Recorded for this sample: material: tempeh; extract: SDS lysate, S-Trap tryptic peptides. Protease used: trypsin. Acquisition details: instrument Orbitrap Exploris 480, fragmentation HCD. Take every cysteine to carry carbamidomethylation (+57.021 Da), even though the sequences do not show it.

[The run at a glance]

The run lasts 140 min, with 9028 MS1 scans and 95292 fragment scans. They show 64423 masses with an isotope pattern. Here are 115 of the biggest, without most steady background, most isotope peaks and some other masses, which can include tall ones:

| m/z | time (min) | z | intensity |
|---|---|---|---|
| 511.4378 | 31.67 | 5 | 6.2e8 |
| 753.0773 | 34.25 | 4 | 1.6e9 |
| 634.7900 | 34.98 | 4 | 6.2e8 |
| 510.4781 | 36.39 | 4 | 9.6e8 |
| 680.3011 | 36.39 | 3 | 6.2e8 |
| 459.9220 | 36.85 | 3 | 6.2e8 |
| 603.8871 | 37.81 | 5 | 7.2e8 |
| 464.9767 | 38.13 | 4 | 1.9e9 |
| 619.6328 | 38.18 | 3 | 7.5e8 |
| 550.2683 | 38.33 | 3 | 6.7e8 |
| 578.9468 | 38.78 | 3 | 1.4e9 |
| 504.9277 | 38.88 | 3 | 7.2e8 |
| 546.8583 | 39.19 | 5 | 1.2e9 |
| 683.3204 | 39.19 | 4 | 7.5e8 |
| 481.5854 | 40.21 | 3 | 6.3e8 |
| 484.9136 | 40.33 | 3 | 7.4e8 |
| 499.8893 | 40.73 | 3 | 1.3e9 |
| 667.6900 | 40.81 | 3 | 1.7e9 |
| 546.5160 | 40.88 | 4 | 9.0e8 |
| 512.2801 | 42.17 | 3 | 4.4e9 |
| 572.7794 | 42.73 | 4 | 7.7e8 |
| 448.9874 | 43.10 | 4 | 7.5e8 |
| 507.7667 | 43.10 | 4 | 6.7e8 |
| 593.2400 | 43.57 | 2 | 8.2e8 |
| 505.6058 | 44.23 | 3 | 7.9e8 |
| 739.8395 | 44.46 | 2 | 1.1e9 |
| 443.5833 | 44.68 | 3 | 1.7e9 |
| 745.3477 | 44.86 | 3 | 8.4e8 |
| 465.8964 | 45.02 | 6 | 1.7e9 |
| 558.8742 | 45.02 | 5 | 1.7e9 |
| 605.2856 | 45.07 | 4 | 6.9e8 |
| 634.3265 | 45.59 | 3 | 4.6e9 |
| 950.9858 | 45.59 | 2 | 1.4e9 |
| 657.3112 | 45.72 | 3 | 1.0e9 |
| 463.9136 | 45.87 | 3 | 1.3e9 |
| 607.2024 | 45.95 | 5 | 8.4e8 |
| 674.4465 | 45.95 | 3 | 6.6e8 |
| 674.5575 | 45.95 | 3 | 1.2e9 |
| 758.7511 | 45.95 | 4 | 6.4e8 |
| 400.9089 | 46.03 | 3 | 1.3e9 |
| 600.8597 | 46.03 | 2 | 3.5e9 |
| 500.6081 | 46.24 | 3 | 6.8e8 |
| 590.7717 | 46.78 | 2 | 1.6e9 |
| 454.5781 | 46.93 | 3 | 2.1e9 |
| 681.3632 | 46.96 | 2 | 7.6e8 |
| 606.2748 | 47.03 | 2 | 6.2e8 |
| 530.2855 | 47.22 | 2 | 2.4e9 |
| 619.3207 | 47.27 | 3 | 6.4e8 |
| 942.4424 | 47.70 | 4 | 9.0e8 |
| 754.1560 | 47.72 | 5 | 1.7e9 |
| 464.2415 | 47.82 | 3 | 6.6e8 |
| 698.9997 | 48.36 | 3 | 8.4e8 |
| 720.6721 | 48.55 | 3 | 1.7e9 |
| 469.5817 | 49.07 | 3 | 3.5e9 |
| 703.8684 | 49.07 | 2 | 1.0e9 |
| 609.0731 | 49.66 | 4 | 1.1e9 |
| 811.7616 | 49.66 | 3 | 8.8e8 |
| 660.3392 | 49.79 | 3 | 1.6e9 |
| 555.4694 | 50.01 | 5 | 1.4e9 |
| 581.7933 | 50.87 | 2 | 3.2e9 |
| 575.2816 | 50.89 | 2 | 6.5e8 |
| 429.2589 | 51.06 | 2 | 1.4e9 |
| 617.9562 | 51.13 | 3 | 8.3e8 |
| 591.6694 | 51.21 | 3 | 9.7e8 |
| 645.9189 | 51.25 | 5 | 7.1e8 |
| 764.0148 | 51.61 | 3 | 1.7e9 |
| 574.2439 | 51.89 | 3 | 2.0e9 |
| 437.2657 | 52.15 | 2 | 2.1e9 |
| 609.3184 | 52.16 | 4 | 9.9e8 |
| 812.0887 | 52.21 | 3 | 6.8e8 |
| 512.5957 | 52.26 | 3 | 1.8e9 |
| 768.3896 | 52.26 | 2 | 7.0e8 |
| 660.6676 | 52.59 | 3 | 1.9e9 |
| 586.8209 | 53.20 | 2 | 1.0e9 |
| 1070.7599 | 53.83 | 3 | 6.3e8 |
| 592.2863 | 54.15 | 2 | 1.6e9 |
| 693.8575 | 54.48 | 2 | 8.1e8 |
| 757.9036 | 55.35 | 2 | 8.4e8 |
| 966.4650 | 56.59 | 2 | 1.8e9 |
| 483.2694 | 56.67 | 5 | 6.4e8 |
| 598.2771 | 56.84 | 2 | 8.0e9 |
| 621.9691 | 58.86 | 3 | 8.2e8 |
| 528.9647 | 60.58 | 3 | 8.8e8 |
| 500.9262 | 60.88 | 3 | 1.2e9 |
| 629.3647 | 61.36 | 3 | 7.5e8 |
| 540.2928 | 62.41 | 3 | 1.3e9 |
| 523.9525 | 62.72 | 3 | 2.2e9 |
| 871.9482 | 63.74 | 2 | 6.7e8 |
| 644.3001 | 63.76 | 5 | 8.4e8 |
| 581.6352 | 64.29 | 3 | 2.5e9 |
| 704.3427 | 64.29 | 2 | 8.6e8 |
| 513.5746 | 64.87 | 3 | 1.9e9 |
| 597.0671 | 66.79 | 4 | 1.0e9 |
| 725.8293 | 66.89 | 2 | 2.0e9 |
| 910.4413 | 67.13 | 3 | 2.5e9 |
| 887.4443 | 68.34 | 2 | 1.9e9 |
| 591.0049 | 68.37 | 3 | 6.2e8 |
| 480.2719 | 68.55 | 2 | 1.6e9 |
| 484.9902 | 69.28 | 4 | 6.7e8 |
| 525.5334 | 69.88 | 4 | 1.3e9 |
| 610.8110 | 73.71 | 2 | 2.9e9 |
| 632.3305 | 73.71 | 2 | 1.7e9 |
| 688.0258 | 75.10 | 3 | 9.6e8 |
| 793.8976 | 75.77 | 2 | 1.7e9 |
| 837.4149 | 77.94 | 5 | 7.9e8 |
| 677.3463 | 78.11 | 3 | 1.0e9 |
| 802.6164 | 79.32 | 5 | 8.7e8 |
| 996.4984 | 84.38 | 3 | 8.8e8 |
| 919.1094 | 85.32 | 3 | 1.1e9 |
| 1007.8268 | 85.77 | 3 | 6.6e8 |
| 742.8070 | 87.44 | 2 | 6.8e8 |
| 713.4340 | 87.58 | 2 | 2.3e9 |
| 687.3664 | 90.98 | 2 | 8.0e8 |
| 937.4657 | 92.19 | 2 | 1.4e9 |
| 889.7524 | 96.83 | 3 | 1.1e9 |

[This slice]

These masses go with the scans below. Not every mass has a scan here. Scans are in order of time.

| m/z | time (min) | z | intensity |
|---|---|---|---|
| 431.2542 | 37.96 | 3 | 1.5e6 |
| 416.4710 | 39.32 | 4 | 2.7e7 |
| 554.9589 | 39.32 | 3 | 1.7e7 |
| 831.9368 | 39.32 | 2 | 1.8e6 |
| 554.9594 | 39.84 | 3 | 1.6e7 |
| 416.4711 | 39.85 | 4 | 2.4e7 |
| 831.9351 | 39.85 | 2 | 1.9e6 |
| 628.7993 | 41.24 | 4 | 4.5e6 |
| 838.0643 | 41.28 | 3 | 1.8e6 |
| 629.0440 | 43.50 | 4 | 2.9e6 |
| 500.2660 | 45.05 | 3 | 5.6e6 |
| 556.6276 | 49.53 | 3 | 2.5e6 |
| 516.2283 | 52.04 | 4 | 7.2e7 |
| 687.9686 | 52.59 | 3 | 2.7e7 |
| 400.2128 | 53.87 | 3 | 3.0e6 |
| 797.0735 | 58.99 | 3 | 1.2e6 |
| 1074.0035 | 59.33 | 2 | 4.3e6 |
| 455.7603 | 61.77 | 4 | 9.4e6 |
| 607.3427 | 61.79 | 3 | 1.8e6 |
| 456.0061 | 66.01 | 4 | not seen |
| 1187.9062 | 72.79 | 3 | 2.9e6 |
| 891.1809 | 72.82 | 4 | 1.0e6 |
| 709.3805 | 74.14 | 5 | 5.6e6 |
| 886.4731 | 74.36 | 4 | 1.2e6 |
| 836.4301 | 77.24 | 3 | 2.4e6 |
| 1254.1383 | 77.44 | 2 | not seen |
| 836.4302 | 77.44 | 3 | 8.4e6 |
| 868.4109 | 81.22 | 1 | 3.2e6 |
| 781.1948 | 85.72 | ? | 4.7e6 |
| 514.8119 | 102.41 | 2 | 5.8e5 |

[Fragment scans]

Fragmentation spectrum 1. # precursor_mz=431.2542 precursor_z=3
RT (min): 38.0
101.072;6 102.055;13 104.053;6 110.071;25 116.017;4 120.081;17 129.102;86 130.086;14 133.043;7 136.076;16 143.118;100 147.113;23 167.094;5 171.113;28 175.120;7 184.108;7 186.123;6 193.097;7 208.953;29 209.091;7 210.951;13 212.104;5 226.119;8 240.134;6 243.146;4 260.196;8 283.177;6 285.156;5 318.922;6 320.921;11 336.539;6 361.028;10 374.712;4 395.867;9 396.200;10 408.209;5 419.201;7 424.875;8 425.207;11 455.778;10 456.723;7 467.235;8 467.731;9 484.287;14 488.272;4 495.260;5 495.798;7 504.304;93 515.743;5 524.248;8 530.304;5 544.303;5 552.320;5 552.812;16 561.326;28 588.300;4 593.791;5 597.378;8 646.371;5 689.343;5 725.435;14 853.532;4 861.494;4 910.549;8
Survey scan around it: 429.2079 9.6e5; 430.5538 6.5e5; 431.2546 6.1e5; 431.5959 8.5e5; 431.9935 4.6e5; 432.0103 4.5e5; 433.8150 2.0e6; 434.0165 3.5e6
Call: GLNPGKQISHIK, probability 99%
What each peak is:
101.072 Imm-Q
110.071 Imm-H
129.102 y1-H2O
130.086 y1-NH3
143.118 a2
147.113 y1
171.113 b2
184.108 int NP-CO
186.123 int GK
212.104 int NP
260.196 y2
283.177 int PGK
285.156 b3
336.539 y9^3
455.778 y8^2
484.287 y4
504.304 y9^2
552.320 y10-H2O^2
552.812 y10-NH3^2
561.326 y10^2
597.378 y5
725.435 y6
853.532 y7
910.549 y8

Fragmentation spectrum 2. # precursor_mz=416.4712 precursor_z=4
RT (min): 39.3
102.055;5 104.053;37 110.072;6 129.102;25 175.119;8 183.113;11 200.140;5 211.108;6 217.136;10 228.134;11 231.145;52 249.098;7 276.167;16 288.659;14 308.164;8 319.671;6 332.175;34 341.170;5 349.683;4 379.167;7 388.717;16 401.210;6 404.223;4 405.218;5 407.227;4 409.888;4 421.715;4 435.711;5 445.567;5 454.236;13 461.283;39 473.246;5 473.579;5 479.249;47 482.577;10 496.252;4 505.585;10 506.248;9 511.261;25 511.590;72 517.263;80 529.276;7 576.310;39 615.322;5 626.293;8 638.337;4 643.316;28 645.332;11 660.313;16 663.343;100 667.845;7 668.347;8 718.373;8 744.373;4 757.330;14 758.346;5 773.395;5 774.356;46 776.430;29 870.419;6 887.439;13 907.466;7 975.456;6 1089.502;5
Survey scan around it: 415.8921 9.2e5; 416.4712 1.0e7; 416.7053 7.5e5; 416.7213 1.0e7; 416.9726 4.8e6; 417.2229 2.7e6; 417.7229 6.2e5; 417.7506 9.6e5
Call: INTDRGVMLSDGKTR, probability 99%
What each peak is:
104.053 Imm-M
175.119 y1
200.140 a2
211.108 b2-NH3
228.134 b2
231.145 y4^2
276.167 y2
288.659 y5^2
332.175 y6^2
388.717 y7^2
407.227 y11^3
435.711 b8-NH3^2
445.567 y12^3
454.236 y8^2
461.283 y4
479.249 y13^3
517.263 y14^3
576.310 y5
645.332 y6-H2O
663.343 y6
667.845 y12^2
668.347 y12^2 13C
718.373 y13^2
776.430 y7
870.419 b8-NH3
887.439 b8
907.466 y8

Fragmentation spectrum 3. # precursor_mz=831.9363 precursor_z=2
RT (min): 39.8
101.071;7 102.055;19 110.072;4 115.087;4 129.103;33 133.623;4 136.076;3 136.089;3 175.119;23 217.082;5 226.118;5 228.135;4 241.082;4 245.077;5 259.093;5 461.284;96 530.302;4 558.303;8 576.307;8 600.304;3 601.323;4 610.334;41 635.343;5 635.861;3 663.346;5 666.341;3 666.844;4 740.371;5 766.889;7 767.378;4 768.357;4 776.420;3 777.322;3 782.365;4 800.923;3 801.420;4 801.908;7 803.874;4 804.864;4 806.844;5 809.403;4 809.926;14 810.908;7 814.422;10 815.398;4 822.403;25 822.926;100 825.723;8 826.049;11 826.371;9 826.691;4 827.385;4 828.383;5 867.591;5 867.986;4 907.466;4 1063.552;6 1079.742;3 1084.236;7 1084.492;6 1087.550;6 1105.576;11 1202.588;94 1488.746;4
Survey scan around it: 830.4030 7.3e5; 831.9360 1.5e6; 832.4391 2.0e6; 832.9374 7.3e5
The same neutral mass as scan 2, in a different charge state. Shared peaks include scan 2's b2, y1, y4, y5, y6, y7 and y8.
Call: INTDRGVMLSDGKTR, probability 99%
What each peak is:
175.119 y1
217.082 int TD
228.135 b2
461.284 y4
558.303 y5-H2O
576.307 y5
600.304 b5
601.323 y11-H2O^2
610.334 y11^2
663.346 y6
766.889 y14-NH3^2
776.420 y7
822.926 precursor-H2O^2
907.466 y8
1063.552 y10
1087.550 b10
1202.588 b11
1488.746 b14

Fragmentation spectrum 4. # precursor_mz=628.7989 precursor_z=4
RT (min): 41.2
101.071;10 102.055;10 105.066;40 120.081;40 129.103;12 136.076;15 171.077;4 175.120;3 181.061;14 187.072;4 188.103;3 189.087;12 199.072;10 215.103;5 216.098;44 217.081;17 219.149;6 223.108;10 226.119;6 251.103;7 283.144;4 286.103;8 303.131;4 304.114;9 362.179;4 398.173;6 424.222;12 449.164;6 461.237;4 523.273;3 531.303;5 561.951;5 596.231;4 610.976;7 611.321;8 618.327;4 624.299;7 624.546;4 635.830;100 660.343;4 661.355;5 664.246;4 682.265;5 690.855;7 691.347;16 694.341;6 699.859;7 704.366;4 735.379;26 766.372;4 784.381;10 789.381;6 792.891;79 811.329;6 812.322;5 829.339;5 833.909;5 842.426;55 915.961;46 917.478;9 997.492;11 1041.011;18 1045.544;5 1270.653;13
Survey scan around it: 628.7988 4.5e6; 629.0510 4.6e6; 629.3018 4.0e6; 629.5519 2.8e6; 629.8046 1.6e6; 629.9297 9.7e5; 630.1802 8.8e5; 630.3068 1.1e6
Call: SQSESYFVDAQPQQKEEGNKGR, probability 99%
What each peak is:
101.071 Imm-Q
102.055 Imm-E
120.081 Imm-F
136.076 Imm-Y
175.120 y1
187.072 int DA
188.103 a2
189.087 int SE-CO
199.072 b2-NH3
215.103 int VD
216.098 b2
217.081 int SE
223.108 int SY-CO
226.119 int QP
251.103 int SY
286.103 b3-NH3
303.131 b3
304.114 int SES
398.173 int SYF
424.222 y11^3
523.273 y9^2
531.303 y5
561.951 y15^3
610.976 y16^3
624.299 precursor-H2O^4
624.546 precursor-NH3^4
635.830 y11^2
660.343 y6
682.265 b6
690.855 y12-H2O^2
691.347 y12-NH3^2
694.341 y18^3
699.859 y12^2
735.379 y13^2
766.372 y20^3
784.381 y14-NH3^2
789.381 y7
792.891 y14^2
811.329 b7-H2O
829.339 b7
833.909 y15-NH3^2
842.426 y15^2
915.961 y16^2
917.478 y8
997.492 y17^2
1041.011 y18^2
1045.544 y9
1270.653 y11

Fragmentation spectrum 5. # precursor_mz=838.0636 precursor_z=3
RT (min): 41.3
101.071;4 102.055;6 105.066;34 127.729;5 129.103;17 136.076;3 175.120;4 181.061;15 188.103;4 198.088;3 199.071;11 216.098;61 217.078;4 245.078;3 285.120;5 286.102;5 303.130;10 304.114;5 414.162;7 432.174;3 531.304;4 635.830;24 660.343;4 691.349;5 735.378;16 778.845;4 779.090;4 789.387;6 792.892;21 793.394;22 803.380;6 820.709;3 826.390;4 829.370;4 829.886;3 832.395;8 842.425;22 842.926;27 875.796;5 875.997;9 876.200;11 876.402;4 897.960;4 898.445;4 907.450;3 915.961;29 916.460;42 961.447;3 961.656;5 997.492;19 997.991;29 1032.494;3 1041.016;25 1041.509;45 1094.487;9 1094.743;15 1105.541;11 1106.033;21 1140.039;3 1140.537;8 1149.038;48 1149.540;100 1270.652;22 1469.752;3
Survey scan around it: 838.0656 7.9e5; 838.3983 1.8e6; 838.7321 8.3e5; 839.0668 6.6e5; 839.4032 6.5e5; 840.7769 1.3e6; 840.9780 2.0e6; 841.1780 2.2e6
Same neutral mass as scan 4, at another charge and at about the same time. Recurring here: scan 4's y11, y11^2, y13^2, y14^2, y15^2, y16^2, y17^2 and y18^2.
Call: SQSESYFVDAQPQQKEEGNKGR, probability 99%
What each peak is:
101.071 Imm-Q
102.055 Imm-E
136.076 Imm-Y
175.120 y1
188.103 a2
198.088 b2-H2O
199.071 b2-NH3
216.098 b2
285.120 b3-H2O
286.102 b3-NH3
303.130 b3
304.114 int SES
414.162 b4-H2O
432.174 b4
531.304 y5
635.830 y11^2
660.343 y6
691.349 y12-NH3^2
735.378 y13^2
789.387 y7
792.892 y14^2
793.394 y14^2 13C
832.395 precursor-NH3^3
842.425 y15^2
842.926 y15^2 13C
907.450 y16-NH3^2
915.961 y16^2
916.460 y16^2 13C
997.492 y17^2
997.991 y17^2 13C
1032.494 y18-NH3^2
1041.016 y18^2
1041.509 y18^2 13C
1140.039 y20-H2O^2
1140.537 y20-NH3^2
1149.038 y20^2
1149.540 y20^2 13C
1270.652 y11
1469.752 y13

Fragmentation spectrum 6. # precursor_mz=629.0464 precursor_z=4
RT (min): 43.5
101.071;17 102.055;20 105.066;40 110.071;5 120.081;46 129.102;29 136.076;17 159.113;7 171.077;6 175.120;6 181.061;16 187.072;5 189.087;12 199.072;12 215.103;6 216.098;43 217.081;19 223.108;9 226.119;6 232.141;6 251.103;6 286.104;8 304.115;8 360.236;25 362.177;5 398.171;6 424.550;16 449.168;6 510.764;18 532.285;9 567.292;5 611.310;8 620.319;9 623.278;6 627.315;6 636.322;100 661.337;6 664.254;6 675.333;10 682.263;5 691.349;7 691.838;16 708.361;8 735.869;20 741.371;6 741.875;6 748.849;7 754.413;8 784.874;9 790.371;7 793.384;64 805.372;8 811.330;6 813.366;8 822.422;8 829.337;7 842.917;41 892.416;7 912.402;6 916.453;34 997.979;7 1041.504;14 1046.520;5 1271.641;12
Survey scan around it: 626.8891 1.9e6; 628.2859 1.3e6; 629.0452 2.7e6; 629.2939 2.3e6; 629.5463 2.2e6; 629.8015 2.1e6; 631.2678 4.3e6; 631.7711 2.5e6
Relative to scan 5, the neutral mass is about 0.99 Da heavier. Shared peaks include that scan's b2 and y1. Moved by the same mass, divided by the ion's charge: scan 5's y5 to 532.285, y7 to 790.371, y11 to 1271.641, y11^2 to 636.322, y13^2 to 735.869.
Call: SQSESYFVDAQPQQKEEGN(+0.98)KGR, probability 98%
What each peak is:
101.071 Imm-Q
102.055 Imm-E
120.081 Imm-F
136.076 Imm-Y
175.120 y1
187.072 int DA
189.087 int SE-CO
199.072 b2-NH3
215.103 int VD
216.098 b2
217.081 int SE
223.108 int SY-CO
226.119 int QP
232.141 y2
251.103 int SY
286.104 b3-NH3
304.115 int SES
360.236 y3
398.171 int SYF
424.550 y11^3
532.285 y5
611.310 y16^3
627.315 y11-H2O^2
636.322 y11^2
664.254 b6-H2O
682.263 b6
691.349 y12-H2O^2
691.838 y12-NH3^2
735.869 y13^2
784.874 y14-NH3^2
790.371 y7
793.384 y14^2
811.330 b7-H2O
829.337 b7
842.917 y15^2
916.453 y16^2
997.979 y17^2
1041.504 y18^2
1046.520 y9
1271.641 y11

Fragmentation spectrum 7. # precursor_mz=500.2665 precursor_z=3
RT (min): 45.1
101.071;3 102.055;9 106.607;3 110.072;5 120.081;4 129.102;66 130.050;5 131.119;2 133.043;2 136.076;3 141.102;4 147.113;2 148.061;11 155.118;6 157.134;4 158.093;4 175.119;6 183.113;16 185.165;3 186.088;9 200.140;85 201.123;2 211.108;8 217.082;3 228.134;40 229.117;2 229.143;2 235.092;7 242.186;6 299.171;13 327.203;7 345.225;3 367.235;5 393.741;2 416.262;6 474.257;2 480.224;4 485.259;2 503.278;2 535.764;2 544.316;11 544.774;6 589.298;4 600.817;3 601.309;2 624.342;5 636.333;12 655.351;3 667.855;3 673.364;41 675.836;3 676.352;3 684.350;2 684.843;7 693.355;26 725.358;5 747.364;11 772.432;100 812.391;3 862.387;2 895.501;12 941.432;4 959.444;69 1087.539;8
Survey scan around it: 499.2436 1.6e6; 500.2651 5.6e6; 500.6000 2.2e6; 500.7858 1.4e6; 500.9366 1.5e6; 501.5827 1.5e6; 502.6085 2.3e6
Call: LNALKPDNRIESE, probability 99%
What each peak is:
102.055 Imm-E
130.050 y1-H2O
148.061 y1
158.093 int NA-CO
186.088 int NA
200.140 a2
211.108 b2-NH3
217.082 y2-H2O
228.134 b2
235.092 y2
242.186 int LK
299.171 b3
480.224 y8^2
503.278 b9-NH3^2
535.764 y9-NH3^2
600.817 y10^2
624.342 b11-NH3^2
636.333 y11^2
667.855 b12-NH3^2
684.350 y12-H2O^2
684.843 y12-NH3^2
693.355 y12^2
725.358 int PDNRIE
747.364 y6
862.387 y7
941.432 y8-H2O
959.444 y8
1087.539 y9

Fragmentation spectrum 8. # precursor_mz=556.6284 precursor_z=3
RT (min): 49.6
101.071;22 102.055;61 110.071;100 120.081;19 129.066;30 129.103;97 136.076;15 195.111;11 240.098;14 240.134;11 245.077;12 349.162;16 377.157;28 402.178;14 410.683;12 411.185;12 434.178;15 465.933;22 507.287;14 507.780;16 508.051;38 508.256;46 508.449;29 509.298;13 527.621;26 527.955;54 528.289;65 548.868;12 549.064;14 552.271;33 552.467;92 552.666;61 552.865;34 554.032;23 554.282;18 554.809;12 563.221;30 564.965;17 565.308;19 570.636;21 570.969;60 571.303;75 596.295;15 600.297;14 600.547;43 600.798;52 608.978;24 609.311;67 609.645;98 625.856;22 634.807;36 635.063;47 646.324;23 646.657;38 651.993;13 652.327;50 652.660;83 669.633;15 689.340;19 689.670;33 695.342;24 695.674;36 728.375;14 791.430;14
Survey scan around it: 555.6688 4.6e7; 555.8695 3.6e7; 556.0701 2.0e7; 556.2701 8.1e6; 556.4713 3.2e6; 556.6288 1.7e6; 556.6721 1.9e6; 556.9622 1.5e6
Call: no confident match

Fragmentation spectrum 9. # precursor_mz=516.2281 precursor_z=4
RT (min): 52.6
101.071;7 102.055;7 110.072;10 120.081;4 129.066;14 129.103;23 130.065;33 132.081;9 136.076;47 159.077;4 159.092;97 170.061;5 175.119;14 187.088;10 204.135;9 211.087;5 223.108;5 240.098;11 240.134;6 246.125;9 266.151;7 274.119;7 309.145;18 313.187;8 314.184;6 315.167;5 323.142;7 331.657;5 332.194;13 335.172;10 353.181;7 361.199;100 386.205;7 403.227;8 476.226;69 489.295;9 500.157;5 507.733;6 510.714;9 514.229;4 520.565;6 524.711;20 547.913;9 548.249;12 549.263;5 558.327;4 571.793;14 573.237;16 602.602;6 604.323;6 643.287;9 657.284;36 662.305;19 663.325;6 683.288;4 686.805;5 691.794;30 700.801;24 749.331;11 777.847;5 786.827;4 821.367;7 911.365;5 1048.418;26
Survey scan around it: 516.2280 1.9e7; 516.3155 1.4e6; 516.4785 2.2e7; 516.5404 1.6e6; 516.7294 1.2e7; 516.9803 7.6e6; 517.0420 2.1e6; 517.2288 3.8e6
Call: KEQYSCDHPPASWDWR, probability 99%
What each peak is:
101.071 Imm-Q
102.055 Imm-E
110.072 Imm-H
136.076 Imm-Y
159.077 int AS
159.092 Imm-W
175.119 y1
240.134 b2-H2O
246.125 int SW-CO
266.151 int PPA
274.119 int SW
323.142 y4-NH3^2
331.657 y4^2
353.181 int PPAS
361.199 y2
386.205 b3
476.226 y3
500.157 int SCDH
524.711 b8^2
549.263 b4
573.237 b9^2
657.284 b11^2
662.305 y4
691.794 b12-H2O^2
700.801 b12^2
749.331 y5
911.365 b7
1048.418 b8

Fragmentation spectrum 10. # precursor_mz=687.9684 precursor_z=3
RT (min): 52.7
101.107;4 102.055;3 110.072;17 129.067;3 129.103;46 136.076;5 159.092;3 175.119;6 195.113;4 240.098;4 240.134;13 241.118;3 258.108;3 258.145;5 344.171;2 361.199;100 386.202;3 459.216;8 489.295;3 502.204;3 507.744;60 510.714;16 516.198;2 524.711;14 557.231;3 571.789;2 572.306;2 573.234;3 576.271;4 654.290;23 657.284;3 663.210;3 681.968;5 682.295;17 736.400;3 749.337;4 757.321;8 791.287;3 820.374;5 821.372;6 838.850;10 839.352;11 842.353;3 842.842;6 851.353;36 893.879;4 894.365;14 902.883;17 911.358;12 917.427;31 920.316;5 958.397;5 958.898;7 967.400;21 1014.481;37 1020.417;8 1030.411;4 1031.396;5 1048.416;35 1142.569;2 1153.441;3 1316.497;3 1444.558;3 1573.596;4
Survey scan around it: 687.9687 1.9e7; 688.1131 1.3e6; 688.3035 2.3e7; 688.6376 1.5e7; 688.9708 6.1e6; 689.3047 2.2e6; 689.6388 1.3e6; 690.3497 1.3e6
The same neutral mass as scan 9, in a different charge state and at about the same time. Recurring here: that scan's b7, b8, b8^2, b9^2, b11^2, y1, y2 and y5.
Call: KEQYSCDHPPASWDWR, probability 99%
What each peak is:
101.107 a1
102.055 Imm-E
110.072 Imm-H
136.076 Imm-Y
159.092 Imm-W
175.119 y1
195.113 int PP
240.098 int EQ-H2O
240.134 b2-H2O
241.118 b2-NH3
258.108 int EQ
258.145 b2
344.171 y2-NH3
361.199 y2
386.202 b3
459.216 y7^2
507.744 y8^2
516.198 b8-NH3^2
524.711 b8^2
573.234 b9^2
576.271 y9^2
654.290 int PPASWD
657.284 b11^2
681.968 precursor-H2O^3
682.295 precursor-NH3^3
749.337 y5
757.321 y12^2
820.374 y6
838.850 y13^2
839.352 y13^2 13C
842.353 b14-H2O^2
842.842 b14-NH3^2
851.353 b14^2
893.879 y14-H2O^2
894.365 y14-NH3^2
902.883 y14^2
911.358 b7
917.427 y7
958.397 y15-H2O^2
958.898 y15-H2O^2 13C
967.400 y15^2
1014.481 y8
1020.417 a8
1030.411 b8-H2O
1031.396 b8-NH3
1048.416 b8

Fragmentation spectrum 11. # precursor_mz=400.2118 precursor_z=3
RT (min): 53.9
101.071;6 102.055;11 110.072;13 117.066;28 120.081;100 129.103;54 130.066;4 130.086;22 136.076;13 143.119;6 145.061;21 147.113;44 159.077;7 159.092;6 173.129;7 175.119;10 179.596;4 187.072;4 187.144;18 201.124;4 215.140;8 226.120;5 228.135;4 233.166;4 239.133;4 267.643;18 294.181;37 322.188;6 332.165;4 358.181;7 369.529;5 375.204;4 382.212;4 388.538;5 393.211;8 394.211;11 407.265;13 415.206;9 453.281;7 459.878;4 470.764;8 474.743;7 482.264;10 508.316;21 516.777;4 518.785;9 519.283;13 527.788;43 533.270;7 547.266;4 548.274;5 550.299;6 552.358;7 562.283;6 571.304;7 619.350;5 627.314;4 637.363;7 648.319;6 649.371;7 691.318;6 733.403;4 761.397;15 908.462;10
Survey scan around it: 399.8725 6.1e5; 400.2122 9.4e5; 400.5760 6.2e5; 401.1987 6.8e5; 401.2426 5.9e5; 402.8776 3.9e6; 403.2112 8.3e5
Call: GSNRFETLFK, probability 99%
What each peak is:
102.055 Imm-E
117.066 a2
120.081 Imm-F
129.103 y1-H2O
130.086 y1-NH3
145.061 b2
147.113 y1
187.144 int TL-CO
215.140 int TL
294.181 y2
358.181 int SNR
394.211 precursor-H2O^3
407.265 y3
415.206 b4
470.764 y7^2
508.316 y4
518.785 y8-H2O^2
527.788 y8^2
547.266 int NRFE
571.304 y9^2
619.350 y5-H2O
637.363 y5
691.318 b6

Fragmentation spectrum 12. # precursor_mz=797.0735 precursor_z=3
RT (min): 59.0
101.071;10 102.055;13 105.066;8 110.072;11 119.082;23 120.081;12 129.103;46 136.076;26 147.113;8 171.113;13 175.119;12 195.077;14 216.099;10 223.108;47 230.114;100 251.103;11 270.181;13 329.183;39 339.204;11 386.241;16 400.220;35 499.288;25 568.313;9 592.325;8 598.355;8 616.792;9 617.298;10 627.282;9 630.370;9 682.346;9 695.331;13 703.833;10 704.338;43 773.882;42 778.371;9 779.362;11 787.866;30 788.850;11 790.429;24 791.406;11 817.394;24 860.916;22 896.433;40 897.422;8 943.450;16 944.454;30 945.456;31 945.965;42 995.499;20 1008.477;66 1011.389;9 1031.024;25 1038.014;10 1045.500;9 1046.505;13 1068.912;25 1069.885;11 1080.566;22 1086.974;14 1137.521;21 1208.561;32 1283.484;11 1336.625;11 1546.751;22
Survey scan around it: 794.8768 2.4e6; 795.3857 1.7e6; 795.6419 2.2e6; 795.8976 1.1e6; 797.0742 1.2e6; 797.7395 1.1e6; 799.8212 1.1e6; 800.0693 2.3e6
Call: TQVAVVASSPLQAEPDADHSPAAK, probability 99%
What each peak is:
101.071 Imm-Q
102.055 Imm-E
110.072 Imm-H
129.103 y1-H2O
147.113 y1
171.113 int VA
230.114 b2
270.181 int VAV
329.183 b3
339.204 int PLQ
386.241 y4
400.220 b4
499.288 b5
592.325 y6-H2O
598.355 b6
773.882 y15^2
779.362 y8-NH3
791.406 precursor-NH3^3
817.394 y16^2
860.916 y17^2
896.433 y18^2
945.965 y19^2
995.499 y20^2
1008.477 y10
1031.024 y21^2
1137.521 y11
1208.561 y12
1336.625 y13
1546.751 y15

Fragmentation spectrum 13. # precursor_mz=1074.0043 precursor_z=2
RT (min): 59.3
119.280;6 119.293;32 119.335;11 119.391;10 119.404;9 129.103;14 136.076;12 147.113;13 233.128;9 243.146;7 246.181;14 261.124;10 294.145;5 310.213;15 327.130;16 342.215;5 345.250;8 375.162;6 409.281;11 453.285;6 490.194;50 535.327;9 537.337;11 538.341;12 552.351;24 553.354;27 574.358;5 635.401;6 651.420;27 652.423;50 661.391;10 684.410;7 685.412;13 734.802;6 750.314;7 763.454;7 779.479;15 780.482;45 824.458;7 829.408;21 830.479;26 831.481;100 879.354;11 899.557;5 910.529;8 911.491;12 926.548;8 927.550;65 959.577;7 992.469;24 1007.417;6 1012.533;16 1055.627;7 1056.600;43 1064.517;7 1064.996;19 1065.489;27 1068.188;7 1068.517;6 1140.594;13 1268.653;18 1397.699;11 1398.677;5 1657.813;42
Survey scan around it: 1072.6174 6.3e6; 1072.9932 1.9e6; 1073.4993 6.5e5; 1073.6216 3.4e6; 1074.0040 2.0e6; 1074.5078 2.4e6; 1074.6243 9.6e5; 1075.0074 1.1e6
Call: YPNDPYEQQTSYSTQVVK, probability 99%
What each peak is:
129.103 y1-H2O
136.076 Imm-Y
147.113 y1
233.128 a2
246.181 y2
261.124 b2
327.130 int PND
345.250 y3
490.194 b4
574.358 y5
661.391 y6
750.314 b6
824.458 y7
829.408 y14^2
879.354 b7
911.491 y8
992.469 y17^2
1007.417 b8
1012.533 y9
1064.996 precursor-H2O^2
1065.489 precursor-NH3^2
1140.594 y10
1268.653 y11
1397.699 y12
1657.813 y14

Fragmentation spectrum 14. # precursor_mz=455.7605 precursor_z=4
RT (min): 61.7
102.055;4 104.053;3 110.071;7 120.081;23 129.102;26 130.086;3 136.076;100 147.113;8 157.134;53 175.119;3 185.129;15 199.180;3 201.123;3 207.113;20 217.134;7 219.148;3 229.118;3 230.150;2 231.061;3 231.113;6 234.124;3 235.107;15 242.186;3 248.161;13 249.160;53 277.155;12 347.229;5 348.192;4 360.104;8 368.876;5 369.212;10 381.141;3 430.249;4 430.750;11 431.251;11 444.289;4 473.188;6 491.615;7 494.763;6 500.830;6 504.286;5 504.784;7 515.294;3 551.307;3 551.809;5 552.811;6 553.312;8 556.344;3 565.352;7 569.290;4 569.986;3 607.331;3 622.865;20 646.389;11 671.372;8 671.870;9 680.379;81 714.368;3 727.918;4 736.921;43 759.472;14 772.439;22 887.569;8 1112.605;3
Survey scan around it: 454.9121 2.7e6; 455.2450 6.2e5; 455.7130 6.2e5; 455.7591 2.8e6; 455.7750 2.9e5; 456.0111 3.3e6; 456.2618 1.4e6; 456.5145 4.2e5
Call: LYALDDELKLGNKVTK, probability 99%
What each peak is:
102.055 Imm-E
129.102 y1-H2O
130.086 y1-NH3
136.076 Imm-Y
147.113 y1
157.134 int AL-CO
185.129 int AL
201.123 int VT
207.113 int YA-CO
229.118 int LD
230.150 y2-H2O
231.061 int DD
235.107 int YA
242.186 int LK
248.161 y2
249.160 a2
277.155 b2
347.229 y3
348.192 b3
360.104 int DDE
444.289 y8^2
473.188 int LDDE
491.615 y13^3
500.830 y9^2
515.294 y14^3
556.344 y10-H2O^2
565.352 y10^2
607.331 b11-H2O^2
622.865 y11^2
646.389 y6
671.372 y12-H2O^2
671.870 y12-NH3^2
680.379 y12^2
727.918 y13-H2O^2
736.921 y13^2
759.472 y7
772.439 y14^2
887.569 y8

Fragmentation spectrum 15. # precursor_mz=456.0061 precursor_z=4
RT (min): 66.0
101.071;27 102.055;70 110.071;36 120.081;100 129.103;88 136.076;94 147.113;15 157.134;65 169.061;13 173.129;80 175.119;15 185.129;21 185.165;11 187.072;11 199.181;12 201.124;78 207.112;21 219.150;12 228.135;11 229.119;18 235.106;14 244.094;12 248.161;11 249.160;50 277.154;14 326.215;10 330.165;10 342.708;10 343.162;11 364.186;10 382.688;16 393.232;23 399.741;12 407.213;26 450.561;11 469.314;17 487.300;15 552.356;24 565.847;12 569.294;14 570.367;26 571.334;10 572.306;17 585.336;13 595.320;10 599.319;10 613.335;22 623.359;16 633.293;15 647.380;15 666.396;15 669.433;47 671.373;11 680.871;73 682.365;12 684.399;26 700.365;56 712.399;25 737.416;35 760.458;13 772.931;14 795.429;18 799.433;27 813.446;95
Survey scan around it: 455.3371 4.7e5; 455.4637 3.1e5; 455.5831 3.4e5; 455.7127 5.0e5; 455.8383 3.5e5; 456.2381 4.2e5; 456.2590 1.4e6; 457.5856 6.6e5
Compared with scan 14, the neutral mass is about 0.98 Da heavier. Recurring here: scan 14's b2, y1 and y2. Shifted by that mass, divided by the ion's charge: scan 14's y6 to 647.380, y7 to 760.458, y10^2 to 565.847, y11^2 to 623.359, y12^2 to 680.871.
Call: LYALDDELKLGN(+0.98)KVTK, probability 95%
What each peak is:
102.055 Imm-E
129.103 y1-H2O
136.076 Imm-Y
147.113 y1
248.161 y2
249.160 a2
277.154 b2
565.847 y10^2
623.359 y11^2
647.380 y6
680.871 y12^2
737.416 y13^2
760.458 y7
772.931 y14^2

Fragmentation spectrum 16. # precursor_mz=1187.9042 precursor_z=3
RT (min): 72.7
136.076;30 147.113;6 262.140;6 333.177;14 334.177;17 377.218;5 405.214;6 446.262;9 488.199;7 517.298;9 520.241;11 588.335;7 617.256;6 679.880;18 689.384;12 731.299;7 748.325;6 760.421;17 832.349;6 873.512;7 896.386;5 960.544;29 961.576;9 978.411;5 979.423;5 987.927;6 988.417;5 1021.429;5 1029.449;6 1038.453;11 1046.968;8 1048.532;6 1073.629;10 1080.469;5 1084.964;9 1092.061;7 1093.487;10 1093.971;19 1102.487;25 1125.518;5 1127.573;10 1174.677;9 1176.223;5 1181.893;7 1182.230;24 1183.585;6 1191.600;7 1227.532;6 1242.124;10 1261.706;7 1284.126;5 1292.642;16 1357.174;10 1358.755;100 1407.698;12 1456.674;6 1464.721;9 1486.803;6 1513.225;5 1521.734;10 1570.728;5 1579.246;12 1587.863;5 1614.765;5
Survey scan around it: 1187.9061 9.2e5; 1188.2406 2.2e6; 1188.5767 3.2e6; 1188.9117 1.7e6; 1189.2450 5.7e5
Call: LGYADNNTETTQASHQENTQPSTISLATAAIADK, probability 99%
What each peak is:
136.076 Imm-Y
147.113 y1
262.140 y2
333.177 y3
334.177 b3
377.218 a4
405.214 b4
446.262 y4
517.298 y5
520.241 b5
588.335 y6
617.256 b6-NH3
679.880 y14^2
689.384 y7
731.299 b7-NH3
748.325 b7
760.421 y8
832.349 b8-NH3
873.512 y9
960.544 y10
978.411 b9
979.423 b18-NH3^2
987.927 b18^2
1029.449 b19-H2O^2
1038.453 b19^2
1048.532 y20^2
1073.629 y11
1092.061 y21^2
1093.487 b20-H2O^2
1093.971 b20-NH3^2
1102.487 b20^2
1127.573 y22^2
1174.677 y12
1181.893 precursor-H2O^3
1182.230 precursor-NH3^3
1191.600 y23^2
1242.124 y24^2
1261.706 y13
1284.126 y25-NH3^2
1292.642 y25^2
1357.174 y26^2
1358.755 y14
1407.698 y27^2
1464.721 y28^2
1486.803 y15
1513.225 y29-NH3^2
1521.734 y29^2
1570.728 y30-NH3^2
1579.246 y30^2
1587.863 y16
1614.765 y31^2

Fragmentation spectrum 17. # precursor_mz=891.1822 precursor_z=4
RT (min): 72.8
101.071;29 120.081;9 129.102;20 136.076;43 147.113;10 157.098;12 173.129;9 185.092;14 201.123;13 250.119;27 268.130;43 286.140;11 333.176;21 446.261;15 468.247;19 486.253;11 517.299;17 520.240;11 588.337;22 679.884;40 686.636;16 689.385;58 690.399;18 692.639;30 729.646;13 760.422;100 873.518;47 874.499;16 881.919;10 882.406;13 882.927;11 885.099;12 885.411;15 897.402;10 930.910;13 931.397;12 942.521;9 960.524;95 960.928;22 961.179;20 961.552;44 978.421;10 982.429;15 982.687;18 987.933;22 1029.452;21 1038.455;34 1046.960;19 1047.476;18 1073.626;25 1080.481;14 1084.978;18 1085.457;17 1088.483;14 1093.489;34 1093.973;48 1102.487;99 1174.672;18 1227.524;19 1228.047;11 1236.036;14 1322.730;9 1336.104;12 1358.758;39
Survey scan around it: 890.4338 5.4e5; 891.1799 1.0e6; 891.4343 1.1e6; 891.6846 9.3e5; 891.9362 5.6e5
The same neutral mass as scan 16, in a different charge state and at about the same time. The peaks in common include that scan's y6, y7, y8, y9, y11, y12, y14 and y14^2.
Call: LGYADNNTETTQASHQENTQPSTISLATAAIADK, probability 99%
What each peak is:
101.071 Imm-Q
129.102 y1-H2O
136.076 Imm-Y
147.113 y1
157.098 int PS-CO
173.129 int IS-CO
185.092 int PS
201.123 int IS
268.130 int PST-H2O
286.140 int PST
333.176 y3
446.261 y4
517.299 y5
520.240 b5
588.337 y6
679.884 y14^2
689.385 y7
760.422 y8
873.518 y9
930.910 b17^2
942.521 y10-H2O
978.421 b9
987.933 b18^2
1029.452 b19-H2O^2
1038.455 b19^2
1073.626 y11
1093.489 b20-H2O^2
1093.973 b20-NH3^2
1102.487 b20^2
1174.672 y12
1236.036 b23-H2O^2
1336.104 b25-H2O^2
1358.758 y14

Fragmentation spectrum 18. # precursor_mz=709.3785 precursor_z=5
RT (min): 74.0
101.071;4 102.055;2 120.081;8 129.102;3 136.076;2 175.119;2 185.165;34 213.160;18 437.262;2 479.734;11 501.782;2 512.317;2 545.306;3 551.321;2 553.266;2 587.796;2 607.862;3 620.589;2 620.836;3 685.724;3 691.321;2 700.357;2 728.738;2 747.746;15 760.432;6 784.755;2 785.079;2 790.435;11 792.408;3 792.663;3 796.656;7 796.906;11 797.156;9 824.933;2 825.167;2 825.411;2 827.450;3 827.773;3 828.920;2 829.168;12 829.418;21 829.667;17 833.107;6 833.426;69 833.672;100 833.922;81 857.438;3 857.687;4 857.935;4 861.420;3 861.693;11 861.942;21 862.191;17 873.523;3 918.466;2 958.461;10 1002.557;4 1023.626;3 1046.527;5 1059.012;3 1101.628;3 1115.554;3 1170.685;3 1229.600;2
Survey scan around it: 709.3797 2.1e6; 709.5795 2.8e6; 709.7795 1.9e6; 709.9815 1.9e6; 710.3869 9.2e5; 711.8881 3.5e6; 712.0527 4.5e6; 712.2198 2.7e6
Call: VLFSREEGQQQGEQRLQESVIVEISKEQIR, probability 99%
What each peak is:
101.071 Imm-Q
102.055 Imm-E
120.081 Imm-F
175.119 y1
185.165 a2
213.160 b2
437.262 y7^2
501.782 y8^2
545.306 y4
551.321 y9^2
587.796 b10^2
607.862 y10^2
685.724 y17^3
728.738 y18^3
747.746 y19^3
760.432 y6
790.435 y20^3
833.107 y21^3
873.523 y7
918.466 b8
1002.557 y8
1046.527 b9
1101.628 y9
1115.554 b19^2

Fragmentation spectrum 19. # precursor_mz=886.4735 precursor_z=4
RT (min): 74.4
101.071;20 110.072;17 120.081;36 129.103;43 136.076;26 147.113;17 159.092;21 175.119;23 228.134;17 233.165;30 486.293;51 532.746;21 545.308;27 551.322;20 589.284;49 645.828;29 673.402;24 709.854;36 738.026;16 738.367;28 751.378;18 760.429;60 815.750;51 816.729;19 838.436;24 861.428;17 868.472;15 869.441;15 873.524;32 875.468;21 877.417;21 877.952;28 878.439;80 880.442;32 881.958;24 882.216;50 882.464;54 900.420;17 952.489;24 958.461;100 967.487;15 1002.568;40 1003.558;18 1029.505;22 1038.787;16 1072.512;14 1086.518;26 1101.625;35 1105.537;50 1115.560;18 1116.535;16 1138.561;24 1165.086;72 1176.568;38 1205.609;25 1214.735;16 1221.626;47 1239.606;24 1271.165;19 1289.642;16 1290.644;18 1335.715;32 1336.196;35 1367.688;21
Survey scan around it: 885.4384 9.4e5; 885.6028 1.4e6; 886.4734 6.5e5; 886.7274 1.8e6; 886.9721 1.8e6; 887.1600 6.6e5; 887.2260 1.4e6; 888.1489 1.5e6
The same neutral mass as scan 18, at another charge and at about the same time. Shared peaks include scan 18's b19^2, y1, y4, y6, y7, y8, y9 and y9^2.
Call: VLFSREEGQQQGEQRLQESVIVEISKEQIR, probability 90%
What each peak is:
101.071 Imm-Q
120.081 Imm-F
175.119 y1
545.308 y4
551.322 y9^2
673.402 y5
760.429 y6
873.524 y7
877.952 b15-H2O^2
878.439 b15-NH3^2
881.958 precursor-H2O^4
882.216 precursor-NH3^4
882.464 precursor-NH3^4 13C
1002.568 y8
1029.505 b9-NH3
1101.625 y9
1115.560 b19^2
1165.086 b20^2
1214.735 y10
1221.626 b21^2
1271.165 b22^2

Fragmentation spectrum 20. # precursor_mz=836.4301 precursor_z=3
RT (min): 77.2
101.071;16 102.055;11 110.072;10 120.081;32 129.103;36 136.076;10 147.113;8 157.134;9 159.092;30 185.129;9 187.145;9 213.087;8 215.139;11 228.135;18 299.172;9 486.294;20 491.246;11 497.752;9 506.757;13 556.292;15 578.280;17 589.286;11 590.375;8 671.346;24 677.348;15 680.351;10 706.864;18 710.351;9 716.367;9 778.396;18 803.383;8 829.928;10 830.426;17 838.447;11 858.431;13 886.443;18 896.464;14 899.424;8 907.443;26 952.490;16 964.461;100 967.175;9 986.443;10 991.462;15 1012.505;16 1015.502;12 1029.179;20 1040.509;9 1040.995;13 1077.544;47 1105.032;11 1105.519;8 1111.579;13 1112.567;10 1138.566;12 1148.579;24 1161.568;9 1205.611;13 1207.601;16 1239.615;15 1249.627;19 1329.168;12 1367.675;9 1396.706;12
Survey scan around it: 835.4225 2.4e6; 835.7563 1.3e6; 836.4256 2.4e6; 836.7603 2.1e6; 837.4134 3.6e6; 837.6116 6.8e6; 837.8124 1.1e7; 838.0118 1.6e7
Call: NPQKEGTGSIVFTAIGETVSSAGEK, probability 99%
What each peak is:
101.071 Imm-Q
102.055 Imm-E
120.081 Imm-F
129.103 y1-H2O
147.113 y1
157.134 int AI-CO
185.129 int AI
491.246 y5
497.752 b10-H2O^2
506.757 b10^2
556.292 b11^2
578.280 y6
671.346 b13-H2O^2
677.348 y7
680.351 b13^2
706.864 b14-H2O^2
778.396 y8
830.426 precursor-H2O^3
899.424 b9
907.443 y9
964.461 y10
1012.505 b10
1077.544 y11
1111.579 b11
1148.579 y12
1249.627 y13
1396.706 y14
Further peaks fit a co-eluting peptide: LNECQLNNLNALEPDHRVESEGGLIQTWNSQHPELK (5+), giving b2 228.135, y4 486.294, y7 838.447, y8 952.490, b8 986.443, y9 1138.566, y10 1239.615, y11 1367.675

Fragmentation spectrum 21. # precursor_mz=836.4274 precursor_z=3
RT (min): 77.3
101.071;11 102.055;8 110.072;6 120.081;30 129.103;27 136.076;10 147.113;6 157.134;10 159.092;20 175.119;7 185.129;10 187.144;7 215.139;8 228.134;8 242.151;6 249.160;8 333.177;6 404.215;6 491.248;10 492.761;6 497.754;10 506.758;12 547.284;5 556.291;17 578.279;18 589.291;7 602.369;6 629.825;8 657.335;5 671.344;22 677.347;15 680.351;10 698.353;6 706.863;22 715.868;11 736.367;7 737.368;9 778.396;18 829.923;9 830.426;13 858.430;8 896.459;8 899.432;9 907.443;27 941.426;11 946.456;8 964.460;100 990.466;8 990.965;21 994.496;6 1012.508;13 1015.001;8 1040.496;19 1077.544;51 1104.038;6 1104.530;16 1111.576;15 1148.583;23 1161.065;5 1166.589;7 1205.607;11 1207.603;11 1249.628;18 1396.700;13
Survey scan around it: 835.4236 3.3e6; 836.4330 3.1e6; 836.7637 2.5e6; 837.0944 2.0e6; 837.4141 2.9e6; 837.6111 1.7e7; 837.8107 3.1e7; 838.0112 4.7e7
Same precursor as scan 20 and at about the same time. Recurring here: that scan's y7, y8, y9, y10, y11, y12, y13 and y14.
Call: NPQKEGTGSIVFTAIGETVSSAGEK, probability 99%
What each peak is:
101.071 Imm-Q
102.055 Imm-E
120.081 Imm-F
129.103 y1-H2O
147.113 y1
157.134 int AI-CO
185.129 int AI
242.151 int AIG
333.177 y3
404.215 y4
491.248 y5
497.754 b10-H2O^2
506.758 b10^2
547.284 b11-H2O^2
556.291 b11^2
578.279 y6
629.825 b12^2
671.344 b13-H2O^2
677.347 y7
680.351 b13^2
706.863 b14-H2O^2
715.868 b14^2
778.396 y8
830.426 precursor-H2O^3
899.432 b9
907.443 y9
946.456 y10-H2O
964.460 y10
994.496 b10-H2O
1012.508 b10
1077.544 y11
1111.576 b11
1148.583 y12
1249.628 y13
1396.700 y14

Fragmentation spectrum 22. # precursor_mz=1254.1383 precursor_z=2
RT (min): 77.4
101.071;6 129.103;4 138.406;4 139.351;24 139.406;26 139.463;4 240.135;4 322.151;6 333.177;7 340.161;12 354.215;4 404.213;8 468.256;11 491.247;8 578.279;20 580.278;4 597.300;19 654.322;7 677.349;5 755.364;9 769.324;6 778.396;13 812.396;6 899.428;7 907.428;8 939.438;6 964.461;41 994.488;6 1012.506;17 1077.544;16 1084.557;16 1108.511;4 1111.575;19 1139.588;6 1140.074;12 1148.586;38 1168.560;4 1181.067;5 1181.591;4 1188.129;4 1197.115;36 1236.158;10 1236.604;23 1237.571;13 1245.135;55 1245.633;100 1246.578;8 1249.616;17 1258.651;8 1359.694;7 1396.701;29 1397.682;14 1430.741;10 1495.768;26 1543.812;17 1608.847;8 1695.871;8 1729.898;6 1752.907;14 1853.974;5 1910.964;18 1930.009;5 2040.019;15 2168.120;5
Same neutral mass as scan 21, at another charge and at about the same time. Shared peaks include scan 21's y7, y8, y9, y10, y11, y12, y13 and y14.
Call: NPQKEGTGSIVFTAIGETVSSAGEK, probability 99%
What each peak is:
101.071 Imm-Q
129.103 y1-H2O
322.151 b3-H2O
333.177 y3
340.161 b3
354.215 int PQK
404.213 y4
468.256 b4
491.247 y5
578.279 y6
580.278 b5-NH3
597.300 b5
654.322 b6
677.349 y7
755.364 b7
778.396 y8
812.396 b8
899.428 b9
907.428 y9
964.461 y10
994.488 b10-H2O
1012.506 b10
1077.544 y11
1084.557 y22^2
1111.575 b11
1139.588 y23-H2O^2
1140.074 y23-NH3^2
1148.586 y12
1181.067 b24^2
1197.115 y24^2
1245.135 precursor-H2O^2
1245.633 precursor-NH3^2
1249.616 y13
1258.651 b12
1359.694 b13
1396.701 y14
1430.741 b14
1495.768 y15
1543.812 b15
1608.847 y16
1695.871 y17
1729.898 b17
1752.907 y18
1853.974 y19
1910.964 y20
1930.009 b19
2040.019 y21
2168.120 y22

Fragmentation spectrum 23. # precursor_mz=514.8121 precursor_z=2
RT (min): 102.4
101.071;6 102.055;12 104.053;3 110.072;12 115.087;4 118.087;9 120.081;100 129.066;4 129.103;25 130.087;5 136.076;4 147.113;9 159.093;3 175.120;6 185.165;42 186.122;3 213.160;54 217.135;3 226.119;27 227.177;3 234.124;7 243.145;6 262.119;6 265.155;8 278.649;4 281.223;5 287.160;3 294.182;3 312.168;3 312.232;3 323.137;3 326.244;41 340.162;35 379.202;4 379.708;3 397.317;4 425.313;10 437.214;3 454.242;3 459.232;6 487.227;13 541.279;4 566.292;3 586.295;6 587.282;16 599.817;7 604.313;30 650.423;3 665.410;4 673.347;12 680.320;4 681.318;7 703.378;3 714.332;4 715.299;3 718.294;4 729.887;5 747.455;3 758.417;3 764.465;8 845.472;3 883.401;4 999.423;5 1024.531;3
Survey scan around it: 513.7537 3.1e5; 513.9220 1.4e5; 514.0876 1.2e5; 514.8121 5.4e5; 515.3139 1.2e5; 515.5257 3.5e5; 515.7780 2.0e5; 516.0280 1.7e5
Call: VLIVPQNFV, probability 99%
What each peak is:
101.071 Imm-Q
118.087 y1
120.081 Imm-F
185.165 a2
213.160 b2
226.119 int PQ
227.177 int LI
234.124 int NF-CO
262.119 int NF
265.155 y2
326.244 b3
340.162 int PQN
379.202 y3
397.317 a4
425.313 b4
487.227 int PQNF
587.282 y5-NH3
604.313 y5
650.423 b6
703.378 y6
764.465 b7

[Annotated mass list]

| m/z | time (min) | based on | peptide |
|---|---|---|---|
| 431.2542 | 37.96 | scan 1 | GLNPGKQISHIK |
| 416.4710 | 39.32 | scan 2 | INTDRGVMLSDGKTR |
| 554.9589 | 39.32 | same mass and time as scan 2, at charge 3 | INTDRGVMLSDGKTR |
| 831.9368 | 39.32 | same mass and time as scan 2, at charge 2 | INTDRGVMLSDGKTR |
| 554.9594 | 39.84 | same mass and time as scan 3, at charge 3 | INTDRGVMLSDGKTR |
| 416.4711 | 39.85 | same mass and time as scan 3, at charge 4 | INTDRGVMLSDGKTR |
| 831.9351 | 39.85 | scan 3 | INTDRGVMLSDGKTR |
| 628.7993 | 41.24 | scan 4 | SQSESYFVDAQPQQKEEGNKGR |
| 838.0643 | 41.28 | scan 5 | SQSESYFVDAQPQQKEEGNKGR |
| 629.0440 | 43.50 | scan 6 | SQSESYFVDAQPQQKEEGN(+0.98)KGR |
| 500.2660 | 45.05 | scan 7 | LNALKPDNRIESE |
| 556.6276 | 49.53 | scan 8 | unlabelled |
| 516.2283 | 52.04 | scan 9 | KEQYSCDHPPASWDWR |
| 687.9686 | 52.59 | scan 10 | KEQYSCDHPPASWDWR |
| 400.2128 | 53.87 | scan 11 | GSNRFETLFK |
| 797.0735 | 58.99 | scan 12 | TQVAVVASSPLQAEPDADHSPAAK |
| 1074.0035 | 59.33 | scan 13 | YPNDPYEQQTSYSTQVVK |
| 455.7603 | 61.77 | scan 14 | LYALDDELKLGNKVTK |
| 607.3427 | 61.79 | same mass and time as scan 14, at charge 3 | LYALDDELKLGNKVTK |
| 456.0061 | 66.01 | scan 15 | LYALDDELKLGN(+0.98)KVTK |
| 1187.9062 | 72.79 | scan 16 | LGYADNNTETTQASHQENTQPSTISLATAAIADK |
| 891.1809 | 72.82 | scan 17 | LGYADNNTETTQASHQENTQPSTISLATAAIADK |
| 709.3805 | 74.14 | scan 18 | VLFSREEGQQQGEQRLQESVIVEISKEQIR |
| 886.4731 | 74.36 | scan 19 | VLFSREEGQQQGEQRLQESVIVEISKEQIR |
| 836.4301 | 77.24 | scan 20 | NPQKEGTGSIVFTAIGETVSSAGEK |
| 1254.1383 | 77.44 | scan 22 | NPQKEGTGSIVFTAIGETVSSAGEK |
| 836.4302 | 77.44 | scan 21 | NPQKEGTGSIVFTAIGETVSSAGEK |
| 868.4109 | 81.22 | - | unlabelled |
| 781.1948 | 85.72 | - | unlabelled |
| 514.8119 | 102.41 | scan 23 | VLIVPQNFV |